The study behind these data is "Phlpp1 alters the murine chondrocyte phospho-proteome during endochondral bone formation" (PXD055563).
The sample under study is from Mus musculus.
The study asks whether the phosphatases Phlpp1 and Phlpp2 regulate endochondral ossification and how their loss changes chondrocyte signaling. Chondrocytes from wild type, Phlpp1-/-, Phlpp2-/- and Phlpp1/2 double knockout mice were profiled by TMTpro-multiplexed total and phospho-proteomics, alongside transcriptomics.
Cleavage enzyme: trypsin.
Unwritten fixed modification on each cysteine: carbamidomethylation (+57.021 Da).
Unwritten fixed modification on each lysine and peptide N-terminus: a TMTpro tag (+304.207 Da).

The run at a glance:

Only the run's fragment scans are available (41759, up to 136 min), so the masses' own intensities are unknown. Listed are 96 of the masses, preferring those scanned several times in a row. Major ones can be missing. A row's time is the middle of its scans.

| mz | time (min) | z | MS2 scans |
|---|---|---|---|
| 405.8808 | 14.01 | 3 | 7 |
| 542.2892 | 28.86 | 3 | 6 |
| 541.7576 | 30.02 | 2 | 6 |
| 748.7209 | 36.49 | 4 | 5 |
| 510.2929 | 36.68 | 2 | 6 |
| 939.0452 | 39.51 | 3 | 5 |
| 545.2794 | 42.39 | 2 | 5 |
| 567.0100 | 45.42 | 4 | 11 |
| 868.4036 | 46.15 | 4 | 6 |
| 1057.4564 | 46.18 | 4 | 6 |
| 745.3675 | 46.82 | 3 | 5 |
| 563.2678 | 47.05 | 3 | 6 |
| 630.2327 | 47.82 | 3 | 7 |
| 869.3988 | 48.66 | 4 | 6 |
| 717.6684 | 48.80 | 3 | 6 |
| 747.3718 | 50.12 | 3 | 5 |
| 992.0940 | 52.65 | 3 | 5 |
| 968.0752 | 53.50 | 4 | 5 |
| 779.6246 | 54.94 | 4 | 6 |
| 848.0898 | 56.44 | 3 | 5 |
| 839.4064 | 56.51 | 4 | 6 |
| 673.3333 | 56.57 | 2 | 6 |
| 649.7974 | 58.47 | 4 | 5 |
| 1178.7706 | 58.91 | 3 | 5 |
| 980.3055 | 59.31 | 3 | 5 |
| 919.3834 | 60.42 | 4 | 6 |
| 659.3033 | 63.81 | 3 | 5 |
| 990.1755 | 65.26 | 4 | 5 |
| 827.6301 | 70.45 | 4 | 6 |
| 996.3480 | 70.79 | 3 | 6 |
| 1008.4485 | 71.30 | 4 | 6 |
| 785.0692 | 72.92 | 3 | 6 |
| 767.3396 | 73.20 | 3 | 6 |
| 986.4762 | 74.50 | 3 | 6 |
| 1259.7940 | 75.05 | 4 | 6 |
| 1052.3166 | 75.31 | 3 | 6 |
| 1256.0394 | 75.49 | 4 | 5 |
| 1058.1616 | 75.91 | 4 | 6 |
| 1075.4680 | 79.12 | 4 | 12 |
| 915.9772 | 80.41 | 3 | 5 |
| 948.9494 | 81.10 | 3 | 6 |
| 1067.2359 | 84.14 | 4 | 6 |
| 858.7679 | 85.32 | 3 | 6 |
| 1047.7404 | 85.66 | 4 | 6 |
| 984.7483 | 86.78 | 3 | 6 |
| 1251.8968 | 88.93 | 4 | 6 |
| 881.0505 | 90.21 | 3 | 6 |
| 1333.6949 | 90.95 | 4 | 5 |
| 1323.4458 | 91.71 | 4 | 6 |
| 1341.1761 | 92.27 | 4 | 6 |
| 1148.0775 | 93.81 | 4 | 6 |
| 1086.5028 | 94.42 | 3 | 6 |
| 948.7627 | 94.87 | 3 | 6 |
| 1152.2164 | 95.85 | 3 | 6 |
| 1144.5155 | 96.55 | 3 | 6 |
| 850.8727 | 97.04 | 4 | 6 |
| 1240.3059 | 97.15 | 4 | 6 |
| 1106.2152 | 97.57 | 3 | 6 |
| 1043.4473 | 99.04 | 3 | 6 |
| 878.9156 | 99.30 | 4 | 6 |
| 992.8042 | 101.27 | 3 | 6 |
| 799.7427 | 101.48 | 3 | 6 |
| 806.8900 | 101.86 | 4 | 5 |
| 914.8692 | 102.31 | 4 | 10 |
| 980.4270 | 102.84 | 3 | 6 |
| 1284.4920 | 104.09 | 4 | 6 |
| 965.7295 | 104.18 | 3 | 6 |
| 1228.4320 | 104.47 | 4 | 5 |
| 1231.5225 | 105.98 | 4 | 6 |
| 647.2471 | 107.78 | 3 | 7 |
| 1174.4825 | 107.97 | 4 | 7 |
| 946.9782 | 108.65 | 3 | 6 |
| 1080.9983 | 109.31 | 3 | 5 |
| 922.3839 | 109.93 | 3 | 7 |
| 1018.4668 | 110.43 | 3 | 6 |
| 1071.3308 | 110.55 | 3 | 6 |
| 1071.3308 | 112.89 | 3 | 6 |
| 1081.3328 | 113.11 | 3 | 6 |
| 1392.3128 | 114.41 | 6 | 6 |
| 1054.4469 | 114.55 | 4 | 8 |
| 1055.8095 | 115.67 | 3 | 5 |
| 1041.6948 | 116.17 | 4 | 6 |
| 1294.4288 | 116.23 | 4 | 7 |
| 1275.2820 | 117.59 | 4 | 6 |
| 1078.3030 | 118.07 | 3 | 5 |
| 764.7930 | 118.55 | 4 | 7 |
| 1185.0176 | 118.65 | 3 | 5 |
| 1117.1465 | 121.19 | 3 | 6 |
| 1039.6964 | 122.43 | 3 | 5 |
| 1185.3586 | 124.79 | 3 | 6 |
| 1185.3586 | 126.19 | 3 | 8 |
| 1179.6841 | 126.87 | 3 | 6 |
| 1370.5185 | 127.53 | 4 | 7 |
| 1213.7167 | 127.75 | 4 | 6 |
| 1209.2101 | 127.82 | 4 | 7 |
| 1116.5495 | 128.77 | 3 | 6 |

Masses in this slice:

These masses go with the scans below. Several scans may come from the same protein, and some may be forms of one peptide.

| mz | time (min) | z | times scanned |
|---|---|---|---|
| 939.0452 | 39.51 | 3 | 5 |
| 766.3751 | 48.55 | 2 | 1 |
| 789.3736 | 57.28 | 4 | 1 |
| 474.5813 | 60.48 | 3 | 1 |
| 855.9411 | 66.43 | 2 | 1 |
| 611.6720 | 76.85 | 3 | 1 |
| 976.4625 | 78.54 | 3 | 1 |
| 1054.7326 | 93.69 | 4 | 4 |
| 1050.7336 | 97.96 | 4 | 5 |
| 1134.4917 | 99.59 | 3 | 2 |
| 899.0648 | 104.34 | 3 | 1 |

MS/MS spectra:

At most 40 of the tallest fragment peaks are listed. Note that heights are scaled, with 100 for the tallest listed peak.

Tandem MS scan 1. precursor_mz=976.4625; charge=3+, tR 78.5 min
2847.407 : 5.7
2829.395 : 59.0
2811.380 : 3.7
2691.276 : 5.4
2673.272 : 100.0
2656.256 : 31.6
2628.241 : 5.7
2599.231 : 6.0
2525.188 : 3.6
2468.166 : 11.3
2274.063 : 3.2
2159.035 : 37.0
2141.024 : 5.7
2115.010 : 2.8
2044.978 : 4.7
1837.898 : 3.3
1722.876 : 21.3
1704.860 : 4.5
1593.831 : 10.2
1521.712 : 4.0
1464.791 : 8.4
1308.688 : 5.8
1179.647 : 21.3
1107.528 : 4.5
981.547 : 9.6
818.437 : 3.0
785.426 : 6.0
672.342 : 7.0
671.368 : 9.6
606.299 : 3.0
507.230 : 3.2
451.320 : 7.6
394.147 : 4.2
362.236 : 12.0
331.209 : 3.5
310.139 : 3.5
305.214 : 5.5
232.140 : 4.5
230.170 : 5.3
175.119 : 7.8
Assigned peaks: 2159.035 (y(21)-H3PO4), 1722.876 (y(17)-H3PO4), 1179.647 (y(13)-H3PO4), 362.236 (b(1)), 2468.166 (y(24)-H3PO4), 1593.831 (y(16)-H3PO4), 981.547 (y(11)-H3PO4), 671.368 (b(4)), 1464.791 (y(15)-H3PO4), 175.119 (y(1)), 672.342 (y(8)-H3PO4), 785.426 (y(9)-H3PO4), 1308.688 (y(14)-H3PO4), 2141.024 (b(17)-NH3), 305.214 (cleaved tag), 2044.978 (b(16)), 232.140 (y(2)), 1107.528 (b(8)), 1521.712 (b(11)), 331.209 (y(3)), 310.139 (internal-PPD), 1837.898 (y(18)-H3PO4), 2274.063 (y(22)-H3PO4), 818.437 (b(5))
Best hit: GPPDFSSDEEREPTPVLGS[+79.9663]GASVGR (prob. 60%); else GPPDFSSDEEREPTPVLGSGAS[+79.9663]VGR (prob. 40%)
The peaks do not settle the modification site.

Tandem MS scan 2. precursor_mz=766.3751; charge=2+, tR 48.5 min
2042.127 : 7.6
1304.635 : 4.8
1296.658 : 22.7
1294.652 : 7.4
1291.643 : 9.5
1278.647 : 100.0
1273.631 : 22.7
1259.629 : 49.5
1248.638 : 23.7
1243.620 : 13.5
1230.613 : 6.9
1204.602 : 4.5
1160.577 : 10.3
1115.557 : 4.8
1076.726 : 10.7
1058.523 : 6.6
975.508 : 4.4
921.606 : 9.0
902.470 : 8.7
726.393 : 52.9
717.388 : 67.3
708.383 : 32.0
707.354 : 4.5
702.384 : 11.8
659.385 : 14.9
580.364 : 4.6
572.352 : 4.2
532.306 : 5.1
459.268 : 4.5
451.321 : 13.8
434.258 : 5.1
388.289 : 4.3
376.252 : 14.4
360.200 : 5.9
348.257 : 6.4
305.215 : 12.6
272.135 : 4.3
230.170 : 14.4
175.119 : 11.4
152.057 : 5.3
Assigned peaks: 717.388 (prec-H3PO4++), 659.385 (y(6)), 376.252 (b(1)), 305.215 (cleaved tag), 175.119 (y(1)), 902.470 (y(8)), 1058.523 (y(10)-H3PO4), 348.257 (a(1)), 360.200 (y(3)), 532.306 (b(3)-H3PO4), 459.268 (y(4)), 975.508 (b(7)-H3PO4), 272.135 (y(2)-NH3), 572.352 (y(5))
Best hit: ASS[+79.9663]NESLVANR (prob. 98%)

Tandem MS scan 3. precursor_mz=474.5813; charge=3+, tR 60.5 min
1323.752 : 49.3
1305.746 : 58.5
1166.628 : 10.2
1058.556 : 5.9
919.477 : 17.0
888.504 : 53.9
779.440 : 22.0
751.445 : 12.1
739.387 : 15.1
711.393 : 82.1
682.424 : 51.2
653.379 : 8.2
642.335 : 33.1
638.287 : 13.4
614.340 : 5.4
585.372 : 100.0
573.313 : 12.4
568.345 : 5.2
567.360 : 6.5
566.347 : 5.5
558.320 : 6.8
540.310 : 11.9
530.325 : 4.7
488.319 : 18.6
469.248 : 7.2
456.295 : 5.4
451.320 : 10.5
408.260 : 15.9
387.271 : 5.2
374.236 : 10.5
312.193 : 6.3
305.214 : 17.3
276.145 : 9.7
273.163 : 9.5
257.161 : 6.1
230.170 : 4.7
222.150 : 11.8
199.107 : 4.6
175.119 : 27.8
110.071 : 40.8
Assigned peaks: 585.372 (y(5)), 888.504 (y(8)-H3PO4), 682.424 (y(6)), 110.071 (imm(H)), 642.335 (b(3)-H3PO4), 175.119 (y(1)), 488.319 (y(4)), 305.214 (cleaved tag), 408.260 (a(1)), 739.387 (b(4)-H3PO4), 573.313 (b(2)), 751.445 (y(7)-H3PO4), 469.248 (b(6)-H3PO4++), 567.360 (y(5)-H2O), 312.193 (internal-PTI), 257.161 (y(2)-NH3), 568.345 (y(5)-NH3), 387.271 (y(3)), 199.107 (internal-PT)
Best hit: MHS[+79.9663]PPTIVR (prob. 99%)

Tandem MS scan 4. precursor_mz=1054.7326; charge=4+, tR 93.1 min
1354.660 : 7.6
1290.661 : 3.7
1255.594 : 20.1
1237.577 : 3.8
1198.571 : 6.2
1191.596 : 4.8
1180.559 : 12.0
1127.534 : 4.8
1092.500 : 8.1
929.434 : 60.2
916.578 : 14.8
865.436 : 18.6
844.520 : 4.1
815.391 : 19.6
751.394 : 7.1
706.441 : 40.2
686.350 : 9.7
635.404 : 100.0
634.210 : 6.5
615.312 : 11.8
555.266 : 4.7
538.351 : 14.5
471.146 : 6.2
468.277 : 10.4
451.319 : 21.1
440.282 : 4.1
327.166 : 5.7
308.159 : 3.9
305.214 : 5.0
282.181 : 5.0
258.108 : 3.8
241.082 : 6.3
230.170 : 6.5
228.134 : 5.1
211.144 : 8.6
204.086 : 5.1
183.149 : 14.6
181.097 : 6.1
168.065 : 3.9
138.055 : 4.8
Assigned peaks: 635.404 (y(3)), 929.434 (b(5)), 706.441 (y(4)), 451.319 (y(1)), 1255.594 (b(9)), 815.391 (b(4)), 865.436 (b(5)-CH4SO), 916.578 (y(6)), 183.149 (internal-PI-CO), 538.351 (y(2)), 1180.559 (b(8)-H2O), 615.312 (b(2)), 468.277 (b(1)), 686.350 (b(3)), 211.144 (internal-PI), 1354.660 (b(10)), 751.394 (b(4)-CH4SO), 1198.571 (b(8)), 327.166 (internal-PTAG), 228.134 (internal-VQ), 282.181 (internal-PIA), 305.214 (cleaved tag), 1127.534 (b(7)), 1191.596 (b(9)-CH4SO), 440.282 (a(1)), 258.108 (internal-QE), 1237.577 (b(9)-H2O), 1290.661 (b(10)-CH4SO)
Best hit: YM[+15.9949]AENPTAGVVQEEEEDNLEYDS[+79.9663]DGNPIAPSK (prob. 70%); else YM[+15.9949]AENPTAGVVQEEEEDNLEY[+79.9663]DSDGNPIAPSK (prob. 20%)
The peaks do not settle the modification site.

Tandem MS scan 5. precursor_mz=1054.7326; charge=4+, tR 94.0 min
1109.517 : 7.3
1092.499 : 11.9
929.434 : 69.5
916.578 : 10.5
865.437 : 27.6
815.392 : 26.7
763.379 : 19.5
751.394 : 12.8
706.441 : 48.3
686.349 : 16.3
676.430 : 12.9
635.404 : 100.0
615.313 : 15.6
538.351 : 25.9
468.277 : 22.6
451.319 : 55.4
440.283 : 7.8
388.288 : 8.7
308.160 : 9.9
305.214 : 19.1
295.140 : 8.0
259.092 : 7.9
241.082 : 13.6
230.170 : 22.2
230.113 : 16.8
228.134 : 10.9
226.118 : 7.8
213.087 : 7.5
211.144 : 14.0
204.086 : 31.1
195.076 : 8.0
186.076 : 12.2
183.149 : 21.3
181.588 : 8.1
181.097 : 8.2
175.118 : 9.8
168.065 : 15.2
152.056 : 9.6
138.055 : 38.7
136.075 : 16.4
Assigned peaks: 635.404 (y(3)), 929.434 (b(5)), 451.319 (y(1)), 706.441 (y(4)), 865.437 (b(5)-CH4SO), 815.392 (b(4)), 538.351 (y(2)), 468.277 (b(1)), 183.149 (internal-PI-CO), 305.214 (cleaved tag), 230.113 (internal-TAG), 136.075 (imm(Y)), 686.349 (b(3)), 615.313 (b(2)), 211.144 (internal-PI), 241.082 (internal-EE-H2O), 751.394 (b(4)-CH4SO), 228.134 (internal-VQ), 916.578 (y(6)), 259.092 (internal-EE), 440.283 (a(1)), 1109.517 (b(7)-H2O)
Best hit: YM[+15.9949]AENPTAGVVQEEEEDNLEYDS[+79.9663]DGNPIAPSK (prob. 40%); else YM[+15.9949]AENPT[+79.9663]AGVVQEEEEDNLEYDSDGNPIAPSK (prob. 30%); else YM[+15.9949]AENPTAGVVQEEEEDNLEY[+79.9663]DSDGNPIAPSK (prob. 20%)
The peaks do not settle the modification site.

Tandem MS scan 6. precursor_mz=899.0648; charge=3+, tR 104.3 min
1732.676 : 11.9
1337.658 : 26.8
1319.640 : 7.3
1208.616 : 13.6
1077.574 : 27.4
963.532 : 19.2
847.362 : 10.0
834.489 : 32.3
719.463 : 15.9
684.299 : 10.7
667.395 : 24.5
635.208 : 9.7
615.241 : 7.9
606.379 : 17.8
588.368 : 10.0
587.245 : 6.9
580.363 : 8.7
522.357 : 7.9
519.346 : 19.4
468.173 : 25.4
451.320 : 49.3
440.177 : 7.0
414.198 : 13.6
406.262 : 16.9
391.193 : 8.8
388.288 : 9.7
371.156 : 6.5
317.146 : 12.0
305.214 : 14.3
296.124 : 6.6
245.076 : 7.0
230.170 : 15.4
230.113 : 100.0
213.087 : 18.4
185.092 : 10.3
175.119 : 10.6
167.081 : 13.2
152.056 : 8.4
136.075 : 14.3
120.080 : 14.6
Assigned peaks: 230.113 (y(2)), 834.489 (b(5)), 1077.574 (b(7)), 1337.658 (b(9)), 519.346 (b(2)), 963.532 (b(6)), 213.087 (y(2)-NH3), 606.379 (b(3)), 406.262 (b(1)), 719.463 (b(4)), 120.080 (imm(F)), 305.214 (cleaved tag), 136.075 (imm(Y)), 1208.616 (b(8)), 414.198 (y(4)), 167.081 (internal-PS-H2O), 317.146 (y(3)), 185.092 (internal-PS), 588.368 (b(3)-H2O), 635.208 (internal-PS[+79.9663]PTGD), 1319.640 (b(9)-H2O), 245.076 (internal-DE), 371.156 (internal-PTGD)
Best hit: TISIDENMEPS[+79.9663]PTGDFYPSPN (prob. 85%); else TISIDENMEPSPT[+79.9663]GDFYPSPN (prob. 10%)
The peaks do not settle the modification site.

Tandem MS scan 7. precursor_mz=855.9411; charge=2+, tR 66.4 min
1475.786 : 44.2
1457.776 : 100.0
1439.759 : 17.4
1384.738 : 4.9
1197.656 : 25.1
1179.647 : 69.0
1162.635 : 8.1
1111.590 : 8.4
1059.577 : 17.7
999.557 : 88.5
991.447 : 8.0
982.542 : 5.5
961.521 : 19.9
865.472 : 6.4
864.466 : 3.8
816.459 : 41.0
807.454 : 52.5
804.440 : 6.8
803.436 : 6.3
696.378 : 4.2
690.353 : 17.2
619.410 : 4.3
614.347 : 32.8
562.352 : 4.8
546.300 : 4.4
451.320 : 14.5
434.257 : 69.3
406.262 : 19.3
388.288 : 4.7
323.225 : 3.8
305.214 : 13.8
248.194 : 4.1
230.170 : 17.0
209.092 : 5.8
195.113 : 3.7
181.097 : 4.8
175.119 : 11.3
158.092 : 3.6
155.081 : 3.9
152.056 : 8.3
Assigned peaks: 999.557 (y(11)), 434.257 (b(1)), 1179.647 (y(13)-H3PO4), 614.347 (b(3)-H3PO4), 406.262 (a(1)), 690.353 (y(8)), 305.214 (cleaved tag), 175.119 (y(1)), 803.436 (y(9)), 546.300 (y(6)), 158.092 (y(1)-NH3)
Best hit: EPT[+79.9663]PVLGSGASVGR (prob. 90%)

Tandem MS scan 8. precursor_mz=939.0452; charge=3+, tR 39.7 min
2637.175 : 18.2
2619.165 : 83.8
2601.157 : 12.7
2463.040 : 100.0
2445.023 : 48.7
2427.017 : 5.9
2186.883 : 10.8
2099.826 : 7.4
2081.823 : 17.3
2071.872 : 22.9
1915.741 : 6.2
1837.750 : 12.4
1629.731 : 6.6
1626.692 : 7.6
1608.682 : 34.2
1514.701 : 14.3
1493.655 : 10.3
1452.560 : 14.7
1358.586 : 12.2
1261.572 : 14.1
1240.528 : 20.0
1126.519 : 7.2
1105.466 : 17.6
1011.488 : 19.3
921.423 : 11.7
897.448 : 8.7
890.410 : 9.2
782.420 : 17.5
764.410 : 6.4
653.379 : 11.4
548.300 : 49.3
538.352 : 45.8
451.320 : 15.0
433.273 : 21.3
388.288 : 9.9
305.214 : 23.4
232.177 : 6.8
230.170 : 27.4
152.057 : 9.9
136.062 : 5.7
Assigned peaks: 548.300 (b(2)), 538.352 (y(2)), 305.214 (cleaved tag), 433.273 (b(1)), 1011.488 (y(6)), 1105.466 (b(8)-H3PO4), 782.420 (y(4)), 451.320 (y(1)), 1261.572 (b(9)-H3PO4), 653.379 (y(3)), 897.448 (y(5)), 1126.519 (y(7)), 764.410 (y(4)-H2O)
Best hit: QN[+0.9840]GS[+79.9663]NDSDRY[+79.9663]SDNDEDSK (prob. 90%)

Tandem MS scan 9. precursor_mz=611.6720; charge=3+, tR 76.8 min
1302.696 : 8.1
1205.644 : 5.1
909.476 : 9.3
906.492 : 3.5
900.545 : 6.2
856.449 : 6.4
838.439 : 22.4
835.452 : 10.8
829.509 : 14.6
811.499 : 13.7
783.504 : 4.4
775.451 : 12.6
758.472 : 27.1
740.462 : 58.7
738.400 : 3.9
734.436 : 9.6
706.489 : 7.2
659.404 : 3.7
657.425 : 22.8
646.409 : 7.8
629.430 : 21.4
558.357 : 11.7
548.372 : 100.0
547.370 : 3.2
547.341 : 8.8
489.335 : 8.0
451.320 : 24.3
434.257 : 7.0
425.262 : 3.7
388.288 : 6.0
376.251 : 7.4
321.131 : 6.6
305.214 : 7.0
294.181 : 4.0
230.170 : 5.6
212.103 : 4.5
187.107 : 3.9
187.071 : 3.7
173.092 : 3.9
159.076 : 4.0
Assigned peaks: 548.372 (y(2)), 758.472 (b(5)-H3PO4), 451.320 (y(1)), 657.425 (b(4)-H3PO4), 838.439 (b(5)-H2O), 829.509 (b(6)-H3PO4), 558.357 (b(3)-H3PO4), 734.436 (y(4)), 909.476 (b(6)-H2O), 489.335 (b(2)), 376.251 (b(1)), 305.214 (cleaved tag), 856.449 (b(5)), 900.545 (b(7)-H3PO4), 159.076 (internal-TG), 173.092 (internal-TA), 187.071 (internal-GE), 659.404 (y(3)-H2O)
Best hit: ALS[+79.9663]VTAATGEPK (prob. 99%)

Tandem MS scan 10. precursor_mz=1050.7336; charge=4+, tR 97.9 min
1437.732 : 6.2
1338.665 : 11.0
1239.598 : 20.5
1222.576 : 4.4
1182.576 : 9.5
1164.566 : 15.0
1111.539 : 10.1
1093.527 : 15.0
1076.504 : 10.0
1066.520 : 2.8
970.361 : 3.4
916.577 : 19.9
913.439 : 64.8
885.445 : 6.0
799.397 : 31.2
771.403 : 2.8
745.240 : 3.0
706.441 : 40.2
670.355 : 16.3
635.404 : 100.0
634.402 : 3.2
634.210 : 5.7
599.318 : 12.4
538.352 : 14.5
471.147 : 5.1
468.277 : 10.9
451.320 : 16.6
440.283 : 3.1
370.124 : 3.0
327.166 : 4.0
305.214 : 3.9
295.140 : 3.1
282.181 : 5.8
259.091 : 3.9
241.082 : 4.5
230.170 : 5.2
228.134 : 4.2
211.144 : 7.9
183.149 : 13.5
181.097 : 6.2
Assigned peaks: 635.404 (y(3)), 913.439 (b(5)), 706.441 (y(4)), 799.397 (b(4)), 1239.598 (b(9)), 916.577 (y(6)), 451.320 (y(1)), 670.355 (b(3)), 1164.566 (b(8)-H2O), 1093.527 (b(7)-H2O), 538.352 (y(2)), 183.149 (internal-PI-CO), 599.318 (b(2)), 1338.665 (b(10)), 468.277 (b(1)), 1111.539 (b(7)), 1182.576 (b(8)), 211.144 (internal-PI), 1437.732 (b(11)), 885.445 (a(5)), 282.181 (internal-PIA), 241.082 (internal-EE-H2O), 1222.576 (b(9)-NH3), 228.134 (internal-VQ), 327.166 (internal-PTAG), 259.091 (internal-EE), 305.214 (cleaved tag), 440.283 (a(1)), 771.403 (a(4))
Best hit: YMAENPTAGVVQEEEEDNLEYDS[+79.9663]DGNPIAPSK (prob. 70%); else YMAENPTAGVVQEEEEDNLEY[+79.9663]DSDGNPIAPSK (prob. 20%)
The peaks do not settle the modification site.

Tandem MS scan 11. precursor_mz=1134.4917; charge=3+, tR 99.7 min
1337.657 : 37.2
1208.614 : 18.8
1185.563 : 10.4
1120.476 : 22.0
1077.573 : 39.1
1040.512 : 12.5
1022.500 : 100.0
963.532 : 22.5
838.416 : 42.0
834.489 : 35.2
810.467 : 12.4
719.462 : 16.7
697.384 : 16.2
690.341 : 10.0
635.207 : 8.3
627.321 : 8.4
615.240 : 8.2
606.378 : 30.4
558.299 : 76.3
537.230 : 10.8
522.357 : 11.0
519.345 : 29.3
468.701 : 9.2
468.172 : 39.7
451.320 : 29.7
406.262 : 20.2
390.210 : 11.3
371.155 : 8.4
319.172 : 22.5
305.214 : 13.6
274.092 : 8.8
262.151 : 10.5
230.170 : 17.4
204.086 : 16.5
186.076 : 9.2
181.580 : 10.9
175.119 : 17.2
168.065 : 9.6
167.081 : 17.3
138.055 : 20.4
Compared with scan 6, this peptide measures about 706.28 Da heavier. Shared peaks include that scan's b(2), b(3), b(4), b(5), b(6), b(7), b(8) and b(9). Shifted by that mass: that scan's y(4) to 1120.476 (y(11) here).
Assigned peaks: 1022.500 (y(11)-H3PO4), 558.299 (y(6)), 838.416 (y(9)-H3PO4), 1077.573 (b(7)), 1337.657 (b(9)), 834.489 (b(5)), 606.378 (b(3)), 519.345 (b(2)), 963.532 (b(6)), 319.172 (y(3)), 1120.476 (y(11)), 406.262 (b(1)), 1208.614 (b(8)), 175.119 (y(1)), 719.462 (b(4)), 305.214 (cleaved tag), 390.210 (y(4)), 262.151 (y(2)), 1185.563 (y(12)-H3PO4), 468.701 (y(9)++), 371.155 (internal-PTGD), 627.321 (y(7)-H3PO4), 635.207 (internal-PS[+79.9663]PTGD)
Best hit: TISIDENMEPS[+79.9663]PTGDFYPSPNS[+79.9663]PAAGSR (prob. 85%); else TISIDENMEPSPT[+79.9663]GDFYPSPNS[+79.9663]PAAGSR (prob. 10%)
The peaks do not settle the modification site.

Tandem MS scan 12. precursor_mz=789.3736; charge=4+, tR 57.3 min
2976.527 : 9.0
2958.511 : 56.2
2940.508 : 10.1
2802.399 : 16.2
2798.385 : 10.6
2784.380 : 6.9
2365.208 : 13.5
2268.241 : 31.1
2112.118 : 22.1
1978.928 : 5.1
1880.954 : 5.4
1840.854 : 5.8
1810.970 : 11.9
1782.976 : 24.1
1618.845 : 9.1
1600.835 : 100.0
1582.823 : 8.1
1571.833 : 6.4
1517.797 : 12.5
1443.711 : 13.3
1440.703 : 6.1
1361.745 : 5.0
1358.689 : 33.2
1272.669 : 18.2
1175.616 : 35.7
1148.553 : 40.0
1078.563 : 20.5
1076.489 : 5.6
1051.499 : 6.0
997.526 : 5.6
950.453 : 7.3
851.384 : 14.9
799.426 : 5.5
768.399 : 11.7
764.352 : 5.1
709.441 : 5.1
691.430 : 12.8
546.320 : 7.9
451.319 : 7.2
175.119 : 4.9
Assigned peaks: 1148.553 (y(11)), 1358.689 (y(13)), 851.384 (y(8)), 1517.797 (b(11)-H3PO4), 950.453 (y(9)), 1051.499 (y(10)), 764.352 (y(7)), 1361.745 (b(9)), 175.119 (y(1))
Best hit: LREQGTESRSS[+79.9663]T[+79.9663]PLPTVSSSAENTR (prob. 40%); else LREQGTESRS[+79.9663]ST[+79.9663]PLPTVSSSAENTR (prob. 30%); else LREQGTES[+79.9663]RSST[+79.9663]PLPTVSSSAENTR (prob. 5%); else something unlisted (prob. 25%)
The peaks do not settle the modification site.

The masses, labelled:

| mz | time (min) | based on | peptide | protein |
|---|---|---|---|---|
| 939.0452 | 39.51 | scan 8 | QN[+0.9840]GS[+79.9663]NDSDRY[+79.9663]SDNDEDSK | Tmpo |
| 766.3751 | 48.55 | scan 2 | ASS[+79.9663]NESLVANR | Tmpo |
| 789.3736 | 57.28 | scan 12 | LREQGTESRSS[+79.9663]T[+79.9663]PLPTVSSSAENTR (only a guess) | Tmpo, if the peptide is right |
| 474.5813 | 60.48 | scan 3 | MHS[+79.9663]PPTIVR | Mast4 |
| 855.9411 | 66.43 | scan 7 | EPT[+79.9663]PVLGSGASVGR | Tmpo |
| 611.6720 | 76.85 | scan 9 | ALS[+79.9663]VTAATGEPK | Mast4 |
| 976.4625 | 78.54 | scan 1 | GPPDFSSDEEREPTPVLGS[+79.9663]GASVGR (site uncertain) | Tmpo |
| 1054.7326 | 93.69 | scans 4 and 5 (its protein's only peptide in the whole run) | YM[+15.9949]AENPTAGVVQEEEEDNLEYDS[+79.9663]DGNPIAPSK (site uncertain) | Ddx42 (rests on one peptide) |
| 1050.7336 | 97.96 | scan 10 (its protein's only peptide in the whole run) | YMAENPTAGVVQEEEEDNLEYDS[+79.9663]DGNPIAPSK (site uncertain) | Ddx42 (rests on one peptide) |
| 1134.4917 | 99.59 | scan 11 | TISIDENMEPS[+79.9663]PTGDFYPSPNS[+79.9663]PAAGSR (site uncertain) | Nfib |
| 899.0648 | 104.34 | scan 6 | TISIDENMEPS[+79.9663]PTGDFYPSPN (site uncertain) | Nfib |

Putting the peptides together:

- Scans 1, 2, 7 and 8: 4 peptides of Lamina-associated polypeptide 2, isoforms beta/delta/epsilon/gamma (Tmpo, Q61029). These scans cover residues 61-85, 173-190 and 286-296 of its 452 residues. Scan 12 may belong here too.
- Scans 3 and 9: 2 peptides of Microtubule-associated serine/threonine-protein kinase 4 (Mast4, Q811L6). These scans cover residues 1415-1423 and 2547-2558 of its 2618 residues.
- Scans 6 and 11: 2 peptides of Nuclear factor 1 B-type (Nfib, P97863). These scans cover residues 274-301 of its 570 residues.